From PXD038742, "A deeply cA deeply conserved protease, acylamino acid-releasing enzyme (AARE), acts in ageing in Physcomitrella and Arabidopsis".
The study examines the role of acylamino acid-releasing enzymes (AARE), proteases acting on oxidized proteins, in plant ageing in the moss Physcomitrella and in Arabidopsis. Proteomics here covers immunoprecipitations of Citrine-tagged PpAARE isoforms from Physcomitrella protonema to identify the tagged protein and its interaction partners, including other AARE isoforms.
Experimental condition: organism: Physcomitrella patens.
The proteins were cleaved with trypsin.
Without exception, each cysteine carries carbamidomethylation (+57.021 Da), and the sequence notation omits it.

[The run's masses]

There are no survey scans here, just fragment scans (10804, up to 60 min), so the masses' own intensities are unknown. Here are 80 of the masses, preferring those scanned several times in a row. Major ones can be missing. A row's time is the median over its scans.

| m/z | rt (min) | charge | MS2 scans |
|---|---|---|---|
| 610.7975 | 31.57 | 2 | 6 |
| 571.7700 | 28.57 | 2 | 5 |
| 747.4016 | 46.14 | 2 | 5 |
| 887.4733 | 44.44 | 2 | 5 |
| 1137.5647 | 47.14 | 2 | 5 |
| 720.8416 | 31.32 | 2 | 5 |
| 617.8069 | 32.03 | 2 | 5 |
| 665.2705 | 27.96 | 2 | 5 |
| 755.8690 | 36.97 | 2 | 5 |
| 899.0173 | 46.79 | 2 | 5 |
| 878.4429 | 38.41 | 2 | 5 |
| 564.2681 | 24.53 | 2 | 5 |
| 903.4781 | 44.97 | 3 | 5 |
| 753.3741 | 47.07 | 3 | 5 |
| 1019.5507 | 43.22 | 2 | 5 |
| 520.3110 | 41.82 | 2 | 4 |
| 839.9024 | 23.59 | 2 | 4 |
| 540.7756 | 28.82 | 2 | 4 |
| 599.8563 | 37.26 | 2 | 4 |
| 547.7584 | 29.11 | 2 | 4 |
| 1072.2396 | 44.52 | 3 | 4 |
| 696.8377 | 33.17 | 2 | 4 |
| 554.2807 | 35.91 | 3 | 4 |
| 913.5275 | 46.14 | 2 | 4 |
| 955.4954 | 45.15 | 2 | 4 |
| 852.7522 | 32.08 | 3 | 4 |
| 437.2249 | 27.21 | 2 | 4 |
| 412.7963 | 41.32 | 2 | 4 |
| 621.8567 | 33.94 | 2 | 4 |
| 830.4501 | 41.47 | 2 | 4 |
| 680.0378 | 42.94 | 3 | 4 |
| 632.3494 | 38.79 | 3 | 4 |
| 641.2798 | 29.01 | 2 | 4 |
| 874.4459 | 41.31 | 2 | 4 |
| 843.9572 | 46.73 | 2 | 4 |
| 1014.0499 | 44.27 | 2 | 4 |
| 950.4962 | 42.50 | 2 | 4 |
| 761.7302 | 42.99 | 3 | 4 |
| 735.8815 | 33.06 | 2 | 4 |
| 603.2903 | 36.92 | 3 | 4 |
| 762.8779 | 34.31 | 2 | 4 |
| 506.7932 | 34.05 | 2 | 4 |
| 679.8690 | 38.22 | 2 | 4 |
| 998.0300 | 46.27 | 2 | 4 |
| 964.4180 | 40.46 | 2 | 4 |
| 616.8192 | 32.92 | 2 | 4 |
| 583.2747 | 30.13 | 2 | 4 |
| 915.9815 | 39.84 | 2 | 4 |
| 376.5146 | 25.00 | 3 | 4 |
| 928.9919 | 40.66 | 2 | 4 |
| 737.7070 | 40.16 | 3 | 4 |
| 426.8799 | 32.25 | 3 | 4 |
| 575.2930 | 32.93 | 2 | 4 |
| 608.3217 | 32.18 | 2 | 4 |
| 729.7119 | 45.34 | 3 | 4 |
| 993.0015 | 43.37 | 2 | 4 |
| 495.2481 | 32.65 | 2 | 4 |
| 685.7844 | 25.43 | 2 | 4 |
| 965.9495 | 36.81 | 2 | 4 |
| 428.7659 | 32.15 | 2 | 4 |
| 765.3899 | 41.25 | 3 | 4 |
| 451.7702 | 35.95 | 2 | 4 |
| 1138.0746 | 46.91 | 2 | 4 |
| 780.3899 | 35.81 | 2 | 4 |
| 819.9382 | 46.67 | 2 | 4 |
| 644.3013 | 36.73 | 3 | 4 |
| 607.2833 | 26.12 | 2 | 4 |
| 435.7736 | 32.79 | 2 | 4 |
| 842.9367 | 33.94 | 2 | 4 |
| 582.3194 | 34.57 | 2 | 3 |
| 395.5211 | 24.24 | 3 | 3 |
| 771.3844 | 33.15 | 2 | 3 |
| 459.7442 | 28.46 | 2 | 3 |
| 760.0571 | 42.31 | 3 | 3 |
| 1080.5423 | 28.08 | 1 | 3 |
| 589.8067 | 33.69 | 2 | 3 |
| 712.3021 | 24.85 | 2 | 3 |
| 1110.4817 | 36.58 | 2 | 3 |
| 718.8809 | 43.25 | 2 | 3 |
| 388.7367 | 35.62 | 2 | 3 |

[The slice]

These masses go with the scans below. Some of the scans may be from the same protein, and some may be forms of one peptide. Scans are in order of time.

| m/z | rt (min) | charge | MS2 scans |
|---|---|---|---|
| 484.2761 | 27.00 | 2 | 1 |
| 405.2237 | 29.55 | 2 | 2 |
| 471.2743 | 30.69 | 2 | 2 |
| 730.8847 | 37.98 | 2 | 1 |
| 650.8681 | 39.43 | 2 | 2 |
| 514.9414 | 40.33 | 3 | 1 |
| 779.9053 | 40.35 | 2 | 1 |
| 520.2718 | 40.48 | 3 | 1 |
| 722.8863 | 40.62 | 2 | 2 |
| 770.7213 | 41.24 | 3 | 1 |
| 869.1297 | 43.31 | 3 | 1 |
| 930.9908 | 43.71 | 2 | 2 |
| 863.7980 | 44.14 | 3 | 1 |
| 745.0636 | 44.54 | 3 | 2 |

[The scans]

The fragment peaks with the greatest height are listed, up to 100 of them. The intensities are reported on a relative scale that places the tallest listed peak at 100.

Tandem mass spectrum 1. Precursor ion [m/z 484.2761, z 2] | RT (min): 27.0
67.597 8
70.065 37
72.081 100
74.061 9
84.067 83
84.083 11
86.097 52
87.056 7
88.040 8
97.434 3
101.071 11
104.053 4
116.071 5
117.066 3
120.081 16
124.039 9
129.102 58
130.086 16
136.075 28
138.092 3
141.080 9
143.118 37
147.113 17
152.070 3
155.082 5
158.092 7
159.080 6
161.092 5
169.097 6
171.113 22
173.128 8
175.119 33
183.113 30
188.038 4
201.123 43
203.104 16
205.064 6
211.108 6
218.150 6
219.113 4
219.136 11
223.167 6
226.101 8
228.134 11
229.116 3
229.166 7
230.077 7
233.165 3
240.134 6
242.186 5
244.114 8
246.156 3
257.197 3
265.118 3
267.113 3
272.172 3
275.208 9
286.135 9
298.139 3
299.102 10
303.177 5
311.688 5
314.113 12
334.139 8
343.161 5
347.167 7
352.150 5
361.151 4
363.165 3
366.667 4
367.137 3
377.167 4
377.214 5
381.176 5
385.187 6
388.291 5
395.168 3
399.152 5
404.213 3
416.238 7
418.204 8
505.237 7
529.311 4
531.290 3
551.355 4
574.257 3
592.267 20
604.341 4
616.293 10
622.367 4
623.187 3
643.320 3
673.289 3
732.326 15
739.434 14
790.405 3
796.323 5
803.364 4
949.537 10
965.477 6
Proposed sequence: EVSTYLKK [99%]
From: a variant or close relative of Elongation factor 1-alpha (LOC112292377, A9SA04, Physcomitrium patens)
Annotated peaks:
- Imm-V, 72.081
- Imm-T, 74.061
- Imm-L/I, 86.097
- y(1)-H2O, 129.102
- y(1)-NH3, 130.086
- Imm-Y, 136.075
- y(1), 147.113
- a(2), 201.123
- b(2)-H2O, 211.108
- b(2), 229.116
- y(2)-H2O, 257.197
- y(2), 275.208
- b(3)-H2O, 298.139
- internal-STY-H2O, 334.139
- internal-STY, 352.150
- y(3), 388.291
- y(4), 551.355
- y(6), 739.434

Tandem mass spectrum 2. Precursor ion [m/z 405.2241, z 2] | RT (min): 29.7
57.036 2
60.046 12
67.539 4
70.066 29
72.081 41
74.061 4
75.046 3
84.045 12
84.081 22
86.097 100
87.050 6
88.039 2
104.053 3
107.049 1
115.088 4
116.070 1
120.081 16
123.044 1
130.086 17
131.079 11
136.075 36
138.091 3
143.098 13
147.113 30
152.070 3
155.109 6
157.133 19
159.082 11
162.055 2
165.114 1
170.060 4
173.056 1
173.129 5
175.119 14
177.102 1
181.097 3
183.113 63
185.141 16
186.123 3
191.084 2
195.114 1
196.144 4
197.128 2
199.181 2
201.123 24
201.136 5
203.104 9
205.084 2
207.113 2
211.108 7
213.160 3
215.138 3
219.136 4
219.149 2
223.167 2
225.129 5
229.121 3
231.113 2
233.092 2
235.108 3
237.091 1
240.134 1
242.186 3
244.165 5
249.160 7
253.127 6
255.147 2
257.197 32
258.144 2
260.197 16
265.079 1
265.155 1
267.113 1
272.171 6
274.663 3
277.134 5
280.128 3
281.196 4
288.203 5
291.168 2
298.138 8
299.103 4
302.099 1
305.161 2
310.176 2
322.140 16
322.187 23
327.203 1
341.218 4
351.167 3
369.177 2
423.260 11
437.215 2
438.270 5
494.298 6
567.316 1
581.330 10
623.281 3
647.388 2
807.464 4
Proposed sequence: EVSAYLK [90%]
From: Elongation factor 1-alpha (LOC112292377, A9SA04, Physcomitrium patens)
Annotated peaks:
- Imm-V, 72.081
- Imm-E-H2O, 84.045
- Imm-K-NH3, 84.081
- Imm-L/I, 86.097
- y(1)-NH3, 130.086
- Imm-Y, 136.075
- y(1), 147.113
- a(2), 201.123
- b(2)-H2O, 211.108
- b(2), 229.121
- internal-VSA-H2O, 240.134
- y(2)-H2O, 242.186
- internal-VSA, 258.144
- y(2), 260.197
- y(5)++, 291.168
- b(3)-H2O, 298.138
- internal-SAY, 322.140
- b(4)-H2O, 369.177
- y(3), 423.260
- y(4), 494.298
- y(5), 581.330

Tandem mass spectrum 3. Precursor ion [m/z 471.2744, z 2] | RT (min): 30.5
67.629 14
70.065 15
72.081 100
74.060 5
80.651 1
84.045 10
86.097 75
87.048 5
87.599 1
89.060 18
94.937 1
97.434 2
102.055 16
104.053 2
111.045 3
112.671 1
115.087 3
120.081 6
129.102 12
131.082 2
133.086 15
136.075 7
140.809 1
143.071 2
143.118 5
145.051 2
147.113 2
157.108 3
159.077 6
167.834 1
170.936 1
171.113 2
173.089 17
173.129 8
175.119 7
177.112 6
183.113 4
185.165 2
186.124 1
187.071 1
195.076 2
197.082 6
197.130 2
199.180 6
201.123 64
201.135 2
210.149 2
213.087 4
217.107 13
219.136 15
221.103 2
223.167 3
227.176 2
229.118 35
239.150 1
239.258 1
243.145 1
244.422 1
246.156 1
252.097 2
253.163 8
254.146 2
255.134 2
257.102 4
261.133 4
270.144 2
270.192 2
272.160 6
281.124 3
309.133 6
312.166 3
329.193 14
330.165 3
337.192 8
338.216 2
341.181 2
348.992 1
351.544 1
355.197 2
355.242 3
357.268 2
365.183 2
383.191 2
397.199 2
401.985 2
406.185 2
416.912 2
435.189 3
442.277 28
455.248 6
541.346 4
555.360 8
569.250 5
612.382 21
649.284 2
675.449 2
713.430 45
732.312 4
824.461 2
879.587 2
Proposed sequence: VETGIIRPG [99%]
From: Elongation factor 1-alpha (LOC112292377, A9SA04, Physcomitrium patens)
Annotated peaks:
- Imm-P, 70.065
- Imm-V, 72.081
- Imm-T, 74.060
- Imm-E-H2O, 84.045
- Imm-L/I, 86.097
- Imm-E, 102.055
- internal-TG-CO, 131.082
- internal-GI-CO, 143.118
- internal-TG, 159.077
- internal-GI, 171.113
- y(2), 173.089
- internal-II-CO, 199.180
- a(2), 201.123
- internal-II, 227.176
- b(2), 229.118
- internal-IR, 270.192
- internal-TGI, 272.160
- y(3)-NH3, 312.166
- y(3), 329.193
- b(3), 330.165
- y(4), 442.277
- y(5), 555.360
- y(6), 612.382
- y(7), 713.430
- y(8)-H2O, 824.461

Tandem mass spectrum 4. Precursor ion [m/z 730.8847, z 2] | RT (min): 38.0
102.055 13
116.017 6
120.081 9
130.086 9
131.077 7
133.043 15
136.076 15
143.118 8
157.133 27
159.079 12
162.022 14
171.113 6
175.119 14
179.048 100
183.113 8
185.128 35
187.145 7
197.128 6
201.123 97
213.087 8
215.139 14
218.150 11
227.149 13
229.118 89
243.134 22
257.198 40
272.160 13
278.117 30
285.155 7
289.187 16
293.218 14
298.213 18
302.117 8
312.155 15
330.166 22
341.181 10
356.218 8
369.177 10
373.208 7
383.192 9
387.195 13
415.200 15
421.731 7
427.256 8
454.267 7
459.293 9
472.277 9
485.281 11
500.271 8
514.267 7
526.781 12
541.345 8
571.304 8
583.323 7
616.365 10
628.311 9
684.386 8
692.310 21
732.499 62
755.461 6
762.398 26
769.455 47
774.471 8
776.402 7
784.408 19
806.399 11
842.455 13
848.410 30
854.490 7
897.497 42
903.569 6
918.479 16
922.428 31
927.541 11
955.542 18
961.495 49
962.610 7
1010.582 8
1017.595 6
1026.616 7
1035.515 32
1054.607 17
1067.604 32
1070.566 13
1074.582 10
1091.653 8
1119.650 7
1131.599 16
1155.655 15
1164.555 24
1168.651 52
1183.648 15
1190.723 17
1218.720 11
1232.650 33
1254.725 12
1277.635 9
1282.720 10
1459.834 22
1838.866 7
Relative to scan 3, the neutral mass is about 519.22 Da heavier. The peaks in common include scan 3's b(2) and b(3). Moved by the same mass: scan 3's y(2) to 692.310 (y(6) here), y(3) to 848.410 (y(7) here), y(4) to 961.495 (y(8) here), y(5) to 1074.582 (y(9) here), y(6) to 1131.599 (y(10) here).
Proposed sequence: VETGIIRPGM(ox)LVC [85%]; or VETGIIRP(ox)GMLVC [10%]
The peaks do not settle the modification site.
From: Elongation factor 1-alpha (LOC112292377, A9SA04, Physcomitrium patens)
Annotated peaks (first sequence):
- Imm-E, 102.055
- Imm-C(cam), 133.043
- y(1), 179.048
- a(2), 201.123
- b(2), 229.118
- internal-TGI, 272.160
- y(2), 278.117
- internal-PGM(ox), 302.117
- b(3)-H2O, 312.155
- b(3), 330.166
- b(4)-H2O, 369.177
- internal-PGM(ox)L, 415.200
- a(5), 472.277
- b(5), 500.271
- internal-PGM(ox)LV, 514.267
- b(10)-H2O++, 526.781
- b(11)-H2O++, 583.323
- y(6)-CH4SO, 628.311
- y(6), 692.310
- b(7), 769.455
- y(7)-CH4SO, 784.408
- y(7), 848.410
- y(8)-CH4SO, 897.497
- y(8), 961.495
- y(9)-CH4SO, 1010.582
- y(10)-CH4SO, 1067.604
- b(10), 1070.566
- y(9), 1074.582
- b(11)-CH4SO, 1119.650
- y(10), 1131.599
- a(11), 1155.655
- y(11)-CH4SO, 1168.651
- b(11), 1183.648
- b(12)-CH4SO, 1218.720
- y(11), 1232.650
- a(12), 1254.725
- b(12), 1282.720

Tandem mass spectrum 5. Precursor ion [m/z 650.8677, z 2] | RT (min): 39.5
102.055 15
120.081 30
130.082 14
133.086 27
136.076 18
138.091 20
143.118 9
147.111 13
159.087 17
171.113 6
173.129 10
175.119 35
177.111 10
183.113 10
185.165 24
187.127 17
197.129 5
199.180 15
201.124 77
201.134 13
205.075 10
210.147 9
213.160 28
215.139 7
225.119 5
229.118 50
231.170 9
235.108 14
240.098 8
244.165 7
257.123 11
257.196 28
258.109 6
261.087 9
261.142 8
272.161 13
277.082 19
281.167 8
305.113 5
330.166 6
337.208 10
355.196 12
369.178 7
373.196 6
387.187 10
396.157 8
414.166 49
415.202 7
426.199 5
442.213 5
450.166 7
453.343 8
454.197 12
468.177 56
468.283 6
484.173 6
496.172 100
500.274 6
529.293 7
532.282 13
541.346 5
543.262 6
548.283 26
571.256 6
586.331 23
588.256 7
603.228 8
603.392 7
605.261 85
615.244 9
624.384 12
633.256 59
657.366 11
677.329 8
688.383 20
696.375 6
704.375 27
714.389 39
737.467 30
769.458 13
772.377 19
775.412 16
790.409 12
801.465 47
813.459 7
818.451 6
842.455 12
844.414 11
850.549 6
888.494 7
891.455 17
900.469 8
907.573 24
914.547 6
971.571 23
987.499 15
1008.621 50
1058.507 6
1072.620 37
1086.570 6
Against scan 4, the neutral mass is about 160.03 Da lighter. The peaks in common include scan 4's b(2), b(3), b(5) and b(7). Moved by the same mass: scan 4's y(6) to 532.282 (y(5) here), y(7) to 688.383 (y(6) here), y(8) to 801.465 (y(7) here), y(9) to 914.547 (y(8) here), y(10) to 971.571 (y(9) here).
Proposed sequence: VETGIIRPGM(ox)LV [90%]; or VETGIIRP(ox)GMLV [5%]
The peaks do not settle the modification site.
From: Elongation factor 1-alpha (LOC112292377, A9SA04, Physcomitrium patens)
Annotated peaks (first sequence):
- Imm-E, 102.055
- a(2), 201.124
- y(2)-H2O, 213.160
- b(2), 229.118
- y(2), 231.170
- b(3), 330.166
- b(4)-H2O, 369.178
- b(4), 387.187
- y(5)-CH4SO, 468.283
- b(5), 500.274
- y(5), 532.282
- y(6)-CH4SO, 624.384
- y(6), 688.383
- y(7)-CH4SO, 737.467
- b(7), 769.458
- y(7), 801.465
- y(8)-CH4SO, 850.549
- y(9)-CH4SO, 907.573
- y(8), 914.547
- y(9), 971.571
- y(10)-CH4SO, 1008.621
- y(10), 1072.620

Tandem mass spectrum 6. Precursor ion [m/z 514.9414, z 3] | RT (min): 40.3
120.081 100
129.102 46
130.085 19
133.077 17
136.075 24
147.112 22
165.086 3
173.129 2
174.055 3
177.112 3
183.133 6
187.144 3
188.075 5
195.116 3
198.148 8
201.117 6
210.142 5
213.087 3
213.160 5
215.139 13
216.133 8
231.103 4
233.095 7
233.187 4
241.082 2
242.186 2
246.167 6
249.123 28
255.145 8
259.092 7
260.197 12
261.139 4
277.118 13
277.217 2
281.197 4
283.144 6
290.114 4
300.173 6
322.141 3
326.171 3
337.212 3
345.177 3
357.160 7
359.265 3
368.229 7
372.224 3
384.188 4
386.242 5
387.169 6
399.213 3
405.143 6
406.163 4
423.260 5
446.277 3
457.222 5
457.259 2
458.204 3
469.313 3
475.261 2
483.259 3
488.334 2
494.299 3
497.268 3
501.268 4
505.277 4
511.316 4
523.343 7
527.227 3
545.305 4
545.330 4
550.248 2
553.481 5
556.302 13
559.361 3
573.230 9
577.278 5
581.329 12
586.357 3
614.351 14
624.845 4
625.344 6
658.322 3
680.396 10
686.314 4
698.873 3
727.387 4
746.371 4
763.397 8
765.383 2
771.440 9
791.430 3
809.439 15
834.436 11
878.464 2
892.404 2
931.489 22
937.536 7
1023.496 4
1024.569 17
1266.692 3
Against scan 2, the neutral mass is about 733.37 Da heavier. Recurring here: that scan's y(1), y(2), y(3), y(4) and y(5).
Proposed sequence: FEEISKEVSAYLK [99%]
From: Elongation factor 1-alpha (LOC112292377, A9SA04, Physcomitrium patens)
Annotated peaks:
- Imm-F, 120.081
- y(1)-H2O, 129.102
- y(1)-NH3, 130.085
- Imm-Y, 136.075
- y(1), 147.112
- internal-SK, 216.133
- internal-EE-H2O, 241.082
- y(2)-H2O, 242.186
- a(2), 249.123
- internal-EE, 259.092
- y(2), 260.197
- b(2), 277.118
- internal-SAY, 322.141
- internal-SKE, 345.177
- b(3), 406.163
- y(3), 423.260
- y(4), 494.299
- y(5), 581.329
- y(11)-H2O++, 624.845
- y(6), 680.396
- y(7)-H2O, 791.430
- y(7), 809.439
- y(8), 937.536
- y(9), 1024.569
- y(11), 1266.692

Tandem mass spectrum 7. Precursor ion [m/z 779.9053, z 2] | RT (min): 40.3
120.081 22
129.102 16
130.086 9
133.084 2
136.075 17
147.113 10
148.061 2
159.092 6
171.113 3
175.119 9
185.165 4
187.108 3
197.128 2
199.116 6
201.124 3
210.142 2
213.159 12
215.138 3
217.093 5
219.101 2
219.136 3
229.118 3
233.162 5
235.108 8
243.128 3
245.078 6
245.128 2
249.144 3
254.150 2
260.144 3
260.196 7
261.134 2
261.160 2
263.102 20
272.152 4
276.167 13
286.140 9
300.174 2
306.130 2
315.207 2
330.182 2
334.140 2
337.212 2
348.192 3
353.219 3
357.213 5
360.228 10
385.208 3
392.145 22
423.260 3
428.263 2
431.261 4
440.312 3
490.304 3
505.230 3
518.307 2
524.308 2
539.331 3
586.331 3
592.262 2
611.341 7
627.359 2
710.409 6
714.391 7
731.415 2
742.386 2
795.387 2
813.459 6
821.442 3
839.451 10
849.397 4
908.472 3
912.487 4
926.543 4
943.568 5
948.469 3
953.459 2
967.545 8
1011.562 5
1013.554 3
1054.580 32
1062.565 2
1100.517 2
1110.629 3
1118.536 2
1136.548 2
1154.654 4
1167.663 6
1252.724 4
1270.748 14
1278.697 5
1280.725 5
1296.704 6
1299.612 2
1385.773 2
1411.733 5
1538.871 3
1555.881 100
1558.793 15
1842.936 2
Proposed sequence: FDEISKEVSTYLK [99%]
From: a variant or close relative of Elongation factor 1-alpha (LOC112292377, A9SA04, Physcomitrium patens)
Annotated peaks:
- Imm-F, 120.081
- y(1)-H2O, 129.102
- y(1)-NH3, 130.086
- Imm-Y, 136.075
- y(1), 147.113
- a(2), 235.108
- y(2), 260.196
- b(2), 263.102
- internal-KEV, 357.213
- b(3), 392.145
- y(3), 423.260
- b(4), 505.230
- y(4), 524.308
- b(5), 592.262
- y(5), 611.341
- y(6), 710.409
- y(7)-H2O, 821.442
- y(7), 839.451
- b(7), 849.397
- b(8), 948.469
- y(8), 967.545
- y(9), 1054.580
- b(10)-H2O, 1118.536
- b(10), 1136.548
- y(10), 1167.663
- y(11)-H2O, 1278.697
- y(11), 1296.704
- b(11), 1299.612
- y(12), 1411.733
- precursor, 1558.793
Looks chimeric with: LGDVVEIVGLRETR [z=2] - b(2) 171.113, y(1) 175.119, y(2) 276.167, b(3) 286.140, b(4) 385.208, y(6) 731.415, y(8) 943.568, y(11) 1270.748, b(12) 1280.725, y(12) 1385.773

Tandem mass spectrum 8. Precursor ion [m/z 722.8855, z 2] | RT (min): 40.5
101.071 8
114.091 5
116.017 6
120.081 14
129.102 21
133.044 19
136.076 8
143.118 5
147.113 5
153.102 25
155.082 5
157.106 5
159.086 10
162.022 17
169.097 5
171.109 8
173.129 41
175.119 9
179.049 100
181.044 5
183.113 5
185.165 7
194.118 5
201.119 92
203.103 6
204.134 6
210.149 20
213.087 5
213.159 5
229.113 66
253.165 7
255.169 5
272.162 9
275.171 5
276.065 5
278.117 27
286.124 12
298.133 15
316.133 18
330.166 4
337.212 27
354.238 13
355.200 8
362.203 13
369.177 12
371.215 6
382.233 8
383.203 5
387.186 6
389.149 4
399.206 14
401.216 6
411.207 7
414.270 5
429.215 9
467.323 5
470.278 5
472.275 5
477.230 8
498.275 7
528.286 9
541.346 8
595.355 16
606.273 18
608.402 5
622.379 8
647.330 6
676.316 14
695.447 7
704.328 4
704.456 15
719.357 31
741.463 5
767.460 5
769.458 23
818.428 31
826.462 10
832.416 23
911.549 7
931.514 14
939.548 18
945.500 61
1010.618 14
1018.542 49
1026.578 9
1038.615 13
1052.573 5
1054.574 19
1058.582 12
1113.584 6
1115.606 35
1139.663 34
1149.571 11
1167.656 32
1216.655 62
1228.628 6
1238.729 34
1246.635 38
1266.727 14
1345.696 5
Against scan 4, this peptide measures about 16.00 Da lighter. The peaks in common include that scan's b(3), b(7), y(1) and y(2). Moved by the same mass: scan 4's b(10) to 1054.574, b(11) to 1167.656, b(12) to 1266.727, y(6) to 676.316, y(7) to 832.416.
Proposed sequence: VETGIIRPGMLVC [99%]
From: Elongation factor 1-alpha (LOC112292377, A9SA04, Physcomitrium patens)
Annotated peaks:
- Imm-C(cam), 133.044
- y(1), 179.049
- internal-TGI, 272.162
- y(2), 278.117
- internal-PGM, 286.124
- b(3), 330.166
- b(4)-H2O, 369.177
- b(4), 387.186
- internal-PGML, 399.206
- internal-PGMLV, 498.275
- y(6), 676.316
- a(7), 741.463
- b(7), 769.458
- y(7), 832.416
- y(8), 945.500
- a(10), 1026.578
- b(10), 1054.574
- y(9), 1058.582
- y(10), 1115.606
- a(11), 1139.663
- b(11), 1167.656
- y(11), 1216.655
- a(12), 1238.729
- b(12), 1266.727
- y(12), 1345.696

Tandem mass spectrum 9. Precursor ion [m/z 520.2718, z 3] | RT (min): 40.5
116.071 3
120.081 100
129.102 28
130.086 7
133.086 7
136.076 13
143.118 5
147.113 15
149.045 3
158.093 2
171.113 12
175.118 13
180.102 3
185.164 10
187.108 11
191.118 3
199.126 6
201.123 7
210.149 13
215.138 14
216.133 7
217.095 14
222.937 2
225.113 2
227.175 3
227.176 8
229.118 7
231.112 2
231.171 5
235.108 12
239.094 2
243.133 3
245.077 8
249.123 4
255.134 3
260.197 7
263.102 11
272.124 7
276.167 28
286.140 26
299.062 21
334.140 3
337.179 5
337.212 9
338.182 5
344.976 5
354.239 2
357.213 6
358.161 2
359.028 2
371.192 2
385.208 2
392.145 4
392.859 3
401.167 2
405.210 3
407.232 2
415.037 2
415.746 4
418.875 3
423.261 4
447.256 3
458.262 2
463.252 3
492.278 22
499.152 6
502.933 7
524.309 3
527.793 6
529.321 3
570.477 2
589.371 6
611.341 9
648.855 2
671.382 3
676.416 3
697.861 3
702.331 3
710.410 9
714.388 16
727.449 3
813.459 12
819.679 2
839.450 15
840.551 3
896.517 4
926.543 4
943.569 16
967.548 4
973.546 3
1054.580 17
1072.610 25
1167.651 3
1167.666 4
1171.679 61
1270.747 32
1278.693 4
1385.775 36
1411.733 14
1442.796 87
Same neutral mass as scan 7, at another charge and at about the same time. Shared peaks include scan 7's y(4), y(5), y(6), y(7), y(8), y(9), y(10) and y(12).
Proposed sequence: FDEISKEVSTYLK [99%]
From: a variant or close relative of Elongation factor 1-alpha (LOC112292377, A9SA04, Physcomitrium patens)
Annotated peaks:
- Imm-F, 120.081
- y(1)-H2O, 129.102
- y(1)-NH3, 130.086
- Imm-Y, 136.076
- y(1), 147.113
- a(2), 235.108
- y(2), 260.197
- b(2), 263.102
- internal-KEV, 357.213
- internal-DEI, 358.161
- b(3), 392.145
- y(3), 423.261
- internal-EISK, 458.262
- y(4), 524.309
- y(9)++, 527.793
- y(5), 611.341
- y(11)++, 648.855
- y(12)-NH3++, 697.861
- y(6), 710.410
- y(7), 839.450
- y(8), 967.548
- y(9), 1054.580
- y(10), 1167.666
- y(11)-H2O, 1278.693
- y(12), 1411.733
Looks chimeric with: LGDVVEIVGLRETR [z=3] - b(2) 171.113, y(1) 175.118, y(2) 276.167, b(3) 286.140, b(4) 385.208, y(3) 405.210, y(8) 943.569, y(9) 1072.610, y(10) 1171.679, y(11) 1270.747, y(12) 1385.775, y(13) 1442.796

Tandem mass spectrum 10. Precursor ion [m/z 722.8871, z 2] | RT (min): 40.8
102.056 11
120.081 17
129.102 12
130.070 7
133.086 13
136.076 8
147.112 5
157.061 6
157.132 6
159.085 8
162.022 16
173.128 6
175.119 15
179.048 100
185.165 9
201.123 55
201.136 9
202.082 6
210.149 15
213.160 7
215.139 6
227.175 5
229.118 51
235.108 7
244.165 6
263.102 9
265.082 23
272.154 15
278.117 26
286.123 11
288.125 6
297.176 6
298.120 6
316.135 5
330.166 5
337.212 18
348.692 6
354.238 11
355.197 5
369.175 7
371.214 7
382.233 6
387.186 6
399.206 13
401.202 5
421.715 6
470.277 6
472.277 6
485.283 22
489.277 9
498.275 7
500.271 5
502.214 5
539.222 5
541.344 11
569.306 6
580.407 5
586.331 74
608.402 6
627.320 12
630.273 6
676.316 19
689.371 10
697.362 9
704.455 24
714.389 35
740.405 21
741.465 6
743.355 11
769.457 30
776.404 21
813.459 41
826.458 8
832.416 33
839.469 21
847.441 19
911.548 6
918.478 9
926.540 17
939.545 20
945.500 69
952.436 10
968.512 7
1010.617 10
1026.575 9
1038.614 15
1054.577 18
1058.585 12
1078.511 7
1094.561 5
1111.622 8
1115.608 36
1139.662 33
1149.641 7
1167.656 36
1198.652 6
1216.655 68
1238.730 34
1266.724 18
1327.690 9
Same precursor as scan 8 and at about the same time. Shared peaks include scan 8's y(1), y(2), y(6), y(7), y(8), y(9), y(10) and y(11).
Proposed sequence: VETGIIRPGMLVC [99%]
From: Elongation factor 1-alpha (LOC112292377, A9SA04, Physcomitrium patens)
Annotated peaks:
- Imm-E, 102.056
- y(1), 179.048
- a(2), 201.123
- b(2), 229.118
- y(2), 278.117
- internal-PGM, 286.123
- b(3), 330.166
- b(4)-H2O, 369.175
- b(4), 387.186
- internal-PGML, 399.206
- internal-ETGI, 401.202
- a(5), 472.277
- internal-PGMLV, 498.275
- b(5), 500.271
- y(6), 676.316
- a(7), 741.465
- b(7), 769.457
- y(7), 832.416
- y(8), 945.500
- a(10), 1026.575
- b(10), 1054.577
- y(9), 1058.585
- y(10), 1115.608
- a(11), 1139.662
- b(11)-H2O, 1149.641
- b(11), 1167.656
- y(11)-H2O, 1198.652
- y(11), 1216.655
- a(12), 1238.730
- b(12), 1266.724
- y(12)-H2O, 1327.690

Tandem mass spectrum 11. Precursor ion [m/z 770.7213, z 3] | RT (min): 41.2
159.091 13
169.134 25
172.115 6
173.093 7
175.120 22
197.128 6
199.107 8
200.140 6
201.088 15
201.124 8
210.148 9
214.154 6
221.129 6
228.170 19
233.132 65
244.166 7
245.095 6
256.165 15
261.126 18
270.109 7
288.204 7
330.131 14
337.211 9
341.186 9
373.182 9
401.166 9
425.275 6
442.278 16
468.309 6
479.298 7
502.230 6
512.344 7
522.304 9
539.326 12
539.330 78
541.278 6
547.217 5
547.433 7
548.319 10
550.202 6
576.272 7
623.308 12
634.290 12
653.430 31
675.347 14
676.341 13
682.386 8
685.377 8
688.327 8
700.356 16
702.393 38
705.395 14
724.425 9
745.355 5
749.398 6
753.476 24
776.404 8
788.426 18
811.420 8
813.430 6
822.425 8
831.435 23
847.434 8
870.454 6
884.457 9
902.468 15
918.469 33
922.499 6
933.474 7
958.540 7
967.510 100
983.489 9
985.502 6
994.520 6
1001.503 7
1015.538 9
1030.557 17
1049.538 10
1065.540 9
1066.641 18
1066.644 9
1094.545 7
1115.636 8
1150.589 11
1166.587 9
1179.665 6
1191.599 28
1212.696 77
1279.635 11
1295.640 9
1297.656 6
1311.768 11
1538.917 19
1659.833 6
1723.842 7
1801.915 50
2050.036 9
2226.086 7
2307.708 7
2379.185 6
Proposed sequence: M(ox)IPTKPMTVETFSEYPPLGR [95%]
From: a variant or close relative of Elongation factor 1-alpha (LOC112292377, A9SA04, Physcomitrium patens)
Annotated peaks:
- y(1), 175.120
- b(2)-CH4SO, 197.128
- a(2), 233.132
- b(2), 261.126
- y(4), 442.278
- y(5)-NH3, 522.304
- y(5), 539.330
- b(11)++, 623.308
- y(6)-NH3, 685.377
- y(6), 702.393
- y(7)-H2O, 813.430
- y(7), 831.435
- y(8), 918.469
- b(9), 1015.538
- y(9), 1065.540
- y(10), 1166.587
- y(11), 1295.640
- y(15), 1723.842
- y(18), 2050.036
Looks chimeric with: VKVPTLIIVGTQDR [z=2] - b(2) 228.170, y(5) 576.272, y(6) 675.347, y(7) 788.426, y(11) 1212.696, y(12) 1311.768

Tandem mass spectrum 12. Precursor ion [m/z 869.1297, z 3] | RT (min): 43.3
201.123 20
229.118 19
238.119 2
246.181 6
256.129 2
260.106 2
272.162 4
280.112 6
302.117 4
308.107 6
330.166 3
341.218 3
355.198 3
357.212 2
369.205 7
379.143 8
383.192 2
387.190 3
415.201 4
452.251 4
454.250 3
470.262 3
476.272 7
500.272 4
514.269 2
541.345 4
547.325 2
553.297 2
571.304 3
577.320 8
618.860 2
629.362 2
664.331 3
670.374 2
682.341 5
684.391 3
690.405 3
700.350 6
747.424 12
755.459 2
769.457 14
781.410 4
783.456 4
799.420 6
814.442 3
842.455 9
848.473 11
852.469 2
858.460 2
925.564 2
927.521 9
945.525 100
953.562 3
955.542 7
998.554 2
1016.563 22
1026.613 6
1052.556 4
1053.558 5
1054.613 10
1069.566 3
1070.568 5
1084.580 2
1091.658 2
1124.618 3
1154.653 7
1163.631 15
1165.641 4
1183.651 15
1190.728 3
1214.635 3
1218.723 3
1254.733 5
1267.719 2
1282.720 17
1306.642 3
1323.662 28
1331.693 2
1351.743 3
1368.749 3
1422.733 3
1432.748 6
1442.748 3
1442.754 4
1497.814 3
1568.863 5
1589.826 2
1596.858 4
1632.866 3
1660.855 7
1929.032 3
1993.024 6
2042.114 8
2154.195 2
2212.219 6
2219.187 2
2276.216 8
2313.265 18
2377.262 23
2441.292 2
Compared with scan 4, the neutral mass is about 1144.61 Da heavier. The peaks in common include scan 4's b(2), b(3), b(5), b(7), b(10), b(11) and b(12). Moved by the same mass: scan 4's y(1) to 1323.662 (y(12) here), y(2) to 1422.733 (y(13) here), y(7) to 1993.024 (y(18) here), y(9) to 2219.187 (y(20) here), y(10) to 2276.216 (y(21) here).
Proposed sequence: VETGIIRPGM(ox)LVCFAPTGLTTEVK [90%]; or VETGIIRP(ox)GMLVCFAPTGLTTEVK [5%]
The peaks do not settle the modification site.
From: Elongation factor 1-alpha (LOC112292377, A9SA04, Physcomitrium patens)
Annotated peaks (first sequence):
- a(2), 201.123
- b(2), 229.118
- internal-PTG-H2O, 238.119
- y(2), 246.181
- internal-PTG, 256.129
- internal-VC, 260.106
- internal-TGI, 272.162
- internal-CF-CO, 280.112
- internal-PGM(ox), 302.117
- internal-CF, 308.107
- b(3), 330.166
- y(3)-H2O, 357.212
- internal-CFA, 379.143
- b(4), 387.190
- internal-PGM(ox)L, 415.201
- internal-PTGLT, 470.262
- y(4), 476.272
- b(5), 500.272
- internal-PGM(ox)LV, 514.269
- internal-PTGLTT, 571.304
- y(5), 577.320
- y(6), 690.405
- y(7), 747.424
- b(7), 769.457
- y(8), 848.473
- y(9)-H2O, 927.521
- y(9), 945.525
- y(10)-H2O, 998.554
- y(10), 1016.563
- b(10)-H2O, 1052.556
- y(19)++, 1053.558
- b(10), 1070.568
- y(11), 1163.631
- b(11)-H2O, 1165.641
- b(11), 1183.651
- b(12)-CH4SO, 1218.723
- b(12), 1282.720
- y(12)-NH3, 1306.642
- y(12), 1323.662
- y(13), 1422.733
- b(13), 1442.748
- b(14), 1589.826
- b(15)-CH4SO, 1596.858
- a(15), 1632.866
- b(15), 1660.855
- y(18)-CH4SO, 1929.032
- y(18), 1993.024
- y(19)-CH4SO, 2042.114
- y(21)-CH4SO, 2212.219
- y(20), 2219.187
- y(21), 2276.216
- y(22)-CH4SO, 2313.265
- y(22), 2377.262

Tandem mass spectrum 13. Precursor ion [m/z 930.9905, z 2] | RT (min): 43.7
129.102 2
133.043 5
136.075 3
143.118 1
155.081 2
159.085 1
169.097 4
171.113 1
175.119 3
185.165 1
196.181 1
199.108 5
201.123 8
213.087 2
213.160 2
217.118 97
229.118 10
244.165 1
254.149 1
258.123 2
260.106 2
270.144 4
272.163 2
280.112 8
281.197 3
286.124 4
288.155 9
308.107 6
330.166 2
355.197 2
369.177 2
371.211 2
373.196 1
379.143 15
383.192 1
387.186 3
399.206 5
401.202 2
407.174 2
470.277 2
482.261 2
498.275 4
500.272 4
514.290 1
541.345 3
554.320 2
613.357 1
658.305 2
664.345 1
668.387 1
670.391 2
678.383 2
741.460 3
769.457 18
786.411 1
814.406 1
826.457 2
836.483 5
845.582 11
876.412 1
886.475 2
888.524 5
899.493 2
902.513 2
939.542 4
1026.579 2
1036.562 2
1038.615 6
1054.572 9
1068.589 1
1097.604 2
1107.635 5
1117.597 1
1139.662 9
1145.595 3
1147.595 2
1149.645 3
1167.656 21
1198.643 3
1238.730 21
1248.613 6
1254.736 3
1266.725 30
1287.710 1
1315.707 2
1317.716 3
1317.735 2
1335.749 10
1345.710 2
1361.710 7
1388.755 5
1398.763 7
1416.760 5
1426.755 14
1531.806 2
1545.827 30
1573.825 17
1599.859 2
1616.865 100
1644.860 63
Against scan 10, this peptide measures about 416.21 Da heavier. Shared peaks include that scan's b(2), b(3), b(4), b(5), b(7), b(10), b(11) and b(12). Moved by the same mass: scan 10's y(7) to 1248.613 (y(11) here), y(8) to 1361.710 (y(12) here), y(10) to 1531.806 (y(14) here).
Proposed sequence: VETGIIRPGMLVCFAPT [99%]
From: Elongation factor 1-alpha (LOC112292377, A9SA04, Physcomitrium patens)
Annotated peaks:
- Imm-C(cam), 133.043
- internal-GI-CO, 143.118
- internal-PG, 155.081
- internal-AP, 169.097
- internal-GI, 171.113
- internal-LV-CO, 185.165
- y(2)-H2O, 199.108
- a(2), 201.123
- internal-LV, 213.160
- y(2), 217.118
- b(2), 229.118
- internal-TGI-H2O, 254.149
- internal-VC, 260.106
- y(3)-H2O, 270.144
- internal-TGI, 272.163
- internal-CF-CO, 280.112
- internal-PGM, 286.124
- y(3), 288.155
- internal-CF, 308.107
- b(3), 330.166
- b(4)-H2O, 369.177
- internal-CFA, 379.143
- b(4), 387.186
- internal-PGML, 399.206
- internal-ETGI, 401.202
- internal-VCF, 407.174
- b(5)-H2O, 482.261
- internal-PGMLV, 498.275
- b(5), 500.272
- b(6), 613.357
- internal-PGMLVC, 658.305
- a(7), 741.460
- b(7), 769.457
- a(10), 1026.579
- b(10)-H2O, 1036.562
- b(10), 1054.572
- a(11), 1139.662
- b(11)-H2O, 1149.645
- b(11), 1167.656
- a(12), 1238.730
- y(11), 1248.613
- b(12), 1266.725
- y(12), 1361.710
- a(13), 1398.763
- b(13), 1426.755
- y(14), 1531.806
- a(14), 1545.827
- b(14), 1573.825
- a(15), 1616.865
- b(15), 1644.860

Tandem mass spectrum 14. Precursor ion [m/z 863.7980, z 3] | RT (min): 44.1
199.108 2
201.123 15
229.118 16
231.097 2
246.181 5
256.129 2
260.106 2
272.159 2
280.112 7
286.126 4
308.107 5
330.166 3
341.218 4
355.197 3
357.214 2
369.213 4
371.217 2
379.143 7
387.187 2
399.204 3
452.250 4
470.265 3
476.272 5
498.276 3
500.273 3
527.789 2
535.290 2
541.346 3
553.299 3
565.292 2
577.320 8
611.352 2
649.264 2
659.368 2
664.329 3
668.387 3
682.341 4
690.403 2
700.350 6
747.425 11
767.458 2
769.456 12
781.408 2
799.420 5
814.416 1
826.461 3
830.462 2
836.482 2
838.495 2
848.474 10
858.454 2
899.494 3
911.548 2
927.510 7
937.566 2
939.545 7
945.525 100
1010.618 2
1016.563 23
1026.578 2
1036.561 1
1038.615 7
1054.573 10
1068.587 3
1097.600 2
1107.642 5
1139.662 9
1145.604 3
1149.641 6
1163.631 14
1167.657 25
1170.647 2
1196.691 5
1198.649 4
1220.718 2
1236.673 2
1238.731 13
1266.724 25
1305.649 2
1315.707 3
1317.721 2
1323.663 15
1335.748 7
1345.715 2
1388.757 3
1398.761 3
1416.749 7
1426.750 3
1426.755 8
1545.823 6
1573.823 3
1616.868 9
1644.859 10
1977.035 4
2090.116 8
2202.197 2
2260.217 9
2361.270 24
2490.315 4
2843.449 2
Against scan 12, this peptide measures about 16.00 Da lighter. Recurring here: scan 12's y(5), y(6), y(7), y(8), y(9), y(10), y(11) and y(12). Shifted by that mass: that scan's b(10) to 1054.573, b(11) to 1167.657, b(12) to 1266.724, b(13) to 1426.755, b(14) to 1573.823.
Proposed sequence: VETGIIRPGMLVCFAPTGLTTEVK [99%]
From: Elongation factor 1-alpha (LOC112292377, A9SA04, Physcomitrium patens)
Annotated peaks:
- internal-PT, 199.108
- a(2), 201.123
- b(2), 229.118
- internal-ET, 231.097
- y(2), 246.181
- internal-PTG, 256.129
- internal-VC, 260.106
- internal-TGI, 272.159
- internal-CF-CO, 280.112
- internal-CF, 308.107
- b(3), 330.166
- y(3)-H2O, 357.214
- internal-PTGL, 369.213
- internal-CFA, 379.143
- b(4), 387.187
- internal-PGML, 399.204
- internal-PTGLT, 470.265
- y(4), 476.272
- internal-PGMLV, 498.276
- b(5), 500.273
- b(10)++, 527.789
- y(5), 577.320
- y(6), 690.403
- y(7), 747.425
- b(7), 769.456
- b(15)-NH3++, 814.416
- y(8)-H2O, 830.462
- y(8), 848.474
- y(9)-H2O, 927.510
- y(9), 945.525
- y(10), 1016.563
- a(10), 1026.578
- b(10)-H2O, 1036.561
- b(10), 1054.573
- a(11), 1139.662
- b(11)-H2O, 1149.641
- y(11), 1163.631
- b(11), 1167.657
- a(12), 1238.731
- b(12), 1266.724
- y(12)-H2O, 1305.649
- y(12), 1323.663
- a(13), 1398.761
- b(13), 1426.755
- a(14), 1545.823
- b(14), 1573.823
- a(15), 1616.868
- b(15), 1644.859
- y(18), 1977.035
- y(19), 2090.116
- y(21), 2260.217
- y(22), 2361.270
- y(23), 2490.315

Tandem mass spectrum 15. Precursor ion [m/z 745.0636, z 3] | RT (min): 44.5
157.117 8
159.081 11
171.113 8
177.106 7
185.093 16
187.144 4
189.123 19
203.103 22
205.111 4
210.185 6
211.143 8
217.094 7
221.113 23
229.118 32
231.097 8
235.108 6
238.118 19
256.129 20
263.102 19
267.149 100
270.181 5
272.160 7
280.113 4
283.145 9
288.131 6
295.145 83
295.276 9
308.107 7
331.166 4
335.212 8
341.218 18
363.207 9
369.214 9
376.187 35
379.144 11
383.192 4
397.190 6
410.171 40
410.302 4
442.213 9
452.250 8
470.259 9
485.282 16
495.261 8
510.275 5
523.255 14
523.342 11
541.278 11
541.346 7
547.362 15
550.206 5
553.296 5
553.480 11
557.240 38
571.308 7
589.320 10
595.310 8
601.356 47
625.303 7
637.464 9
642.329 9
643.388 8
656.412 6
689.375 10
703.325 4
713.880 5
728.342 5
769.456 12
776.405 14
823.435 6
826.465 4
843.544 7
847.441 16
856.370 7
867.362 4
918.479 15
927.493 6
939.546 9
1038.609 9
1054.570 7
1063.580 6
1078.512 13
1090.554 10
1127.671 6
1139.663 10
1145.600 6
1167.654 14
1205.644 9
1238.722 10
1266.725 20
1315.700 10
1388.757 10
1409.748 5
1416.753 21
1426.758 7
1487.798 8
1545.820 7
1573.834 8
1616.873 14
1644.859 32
Relative to scan 14, the neutral mass is about 356.20 Da lighter. Recurring here: scan 14's b(2), b(7), b(10), b(11), b(12), b(13), b(14) and b(15). Moved by the same mass: scan 14's y(5) to 221.113 (y(2) here), y(9) to 589.320 (y(6) here).
Proposed sequence: VETGIIRPGMLVCFAPTGLTT [90%]
From: Elongation factor 1-alpha (LOC112292377, A9SA04, Physcomitrium patens)
Annotated peaks:
- y(2)-H2O, 203.103
- y(2), 221.113
- b(2), 229.118
- y(6)-H2O, 571.308
- y(6), 589.320
- b(13)++, 713.880
- b(7), 769.456
- b(10), 1054.570
- a(11), 1139.663
- b(11), 1167.654
- a(12), 1238.722
- b(12), 1266.725
- b(13), 1426.758
- a(14), 1545.820
- b(14), 1573.834
- a(15), 1616.873
- b(15), 1644.859

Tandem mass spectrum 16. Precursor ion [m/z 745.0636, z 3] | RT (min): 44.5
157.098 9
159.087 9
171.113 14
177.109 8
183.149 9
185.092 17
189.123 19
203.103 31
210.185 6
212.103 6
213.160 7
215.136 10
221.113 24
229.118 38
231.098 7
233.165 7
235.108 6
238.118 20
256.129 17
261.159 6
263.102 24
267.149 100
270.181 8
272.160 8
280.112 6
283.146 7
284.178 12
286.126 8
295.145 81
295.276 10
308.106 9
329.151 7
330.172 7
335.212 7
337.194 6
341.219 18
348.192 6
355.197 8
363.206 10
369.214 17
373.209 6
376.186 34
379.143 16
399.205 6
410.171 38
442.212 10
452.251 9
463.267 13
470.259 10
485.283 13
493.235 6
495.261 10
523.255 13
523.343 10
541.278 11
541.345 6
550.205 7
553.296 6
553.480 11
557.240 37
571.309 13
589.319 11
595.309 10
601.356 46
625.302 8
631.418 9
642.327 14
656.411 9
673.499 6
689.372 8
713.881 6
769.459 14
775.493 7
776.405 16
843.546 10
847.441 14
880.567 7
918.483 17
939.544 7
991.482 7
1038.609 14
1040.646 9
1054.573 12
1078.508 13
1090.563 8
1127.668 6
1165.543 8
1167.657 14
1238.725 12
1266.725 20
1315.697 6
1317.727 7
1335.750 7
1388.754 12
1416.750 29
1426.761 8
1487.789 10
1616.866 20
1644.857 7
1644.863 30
Same precursor as scan 15 and at about the same time. The peaks in common include that scan's b(10), b(11), b(12), b(13), b(13)++, b(15), y(2) and y(6).
Proposed sequence: VETGIIRPGMLVCFAPTGLTT [90%]
From: Elongation factor 1-alpha (LOC112292377, A9SA04, Physcomitrium patens)
Annotated peaks:
- y(2)-H2O, 203.103
- y(2), 221.113
- b(2), 229.118
- y(4)-H2O, 373.209
- y(6)-H2O, 571.309
- y(6), 589.319
- b(13)++, 713.881
- b(7), 769.459
- b(10), 1054.573
- b(11), 1167.657
- a(12), 1238.725
- b(12), 1266.725
- b(13), 1426.761
- a(15), 1616.866
- b(15), 1644.857

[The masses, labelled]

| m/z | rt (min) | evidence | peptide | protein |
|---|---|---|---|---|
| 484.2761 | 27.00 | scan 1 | EVSTYLKK | a variant or close relative of Elongation factor 1-alpha (A9SA04) |
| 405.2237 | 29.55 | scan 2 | EVSAYLK | Elongation factor 1-alpha (A9SA04) |
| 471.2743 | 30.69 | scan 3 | VETGIIRPG | Elongation factor 1-alpha (A9SA04) |
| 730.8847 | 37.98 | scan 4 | VETGIIRPGM(ox)LVC (site uncertain) | Elongation factor 1-alpha (A9SA04) |
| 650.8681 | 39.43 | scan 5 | VETGIIRPGM(ox)LV (site uncertain) | Elongation factor 1-alpha (A9SA04) |
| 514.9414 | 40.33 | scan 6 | FEEISKEVSAYLK | Elongation factor 1-alpha (A9SA04) |
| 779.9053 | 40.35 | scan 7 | FDEISKEVSTYLK | a variant or close relative of Elongation factor 1-alpha (A9SA04) |
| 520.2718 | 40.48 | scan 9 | FDEISKEVSTYLK | a variant or close relative of Elongation factor 1-alpha (A9SA04) |
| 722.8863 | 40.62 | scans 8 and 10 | VETGIIRPGMLVC | Elongation factor 1-alpha (A9SA04) |
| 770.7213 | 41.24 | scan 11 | M(ox)IPTKPMTVETFSEYPPLGR | a variant or close relative of Elongation factor 1-alpha (A9SA04) |
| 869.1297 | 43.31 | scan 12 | VETGIIRPGM(ox)LVCFAPTGLTTEVK (site uncertain) | Elongation factor 1-alpha (A9SA04) |
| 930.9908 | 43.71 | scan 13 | VETGIIRPGMLVCFAPT | Elongation factor 1-alpha (A9SA04) |
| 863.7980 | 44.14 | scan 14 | VETGIIRPGMLVCFAPTGLTTEVK | Elongation factor 1-alpha (A9SA04) |
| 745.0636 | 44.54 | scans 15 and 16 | VETGIIRPGMLVCFAPTGLTT | Elongation factor 1-alpha (A9SA04) |

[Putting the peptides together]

- Scans 1, 2, 3, 4, 5, 6, 7, 8, 9, 10, 11, 12, 13, 14, 15 and 16: 11 peptides of Elongation factor 1-alpha (LOC112292377, A9SA04, Physcomitrium patens) or of its close relatives.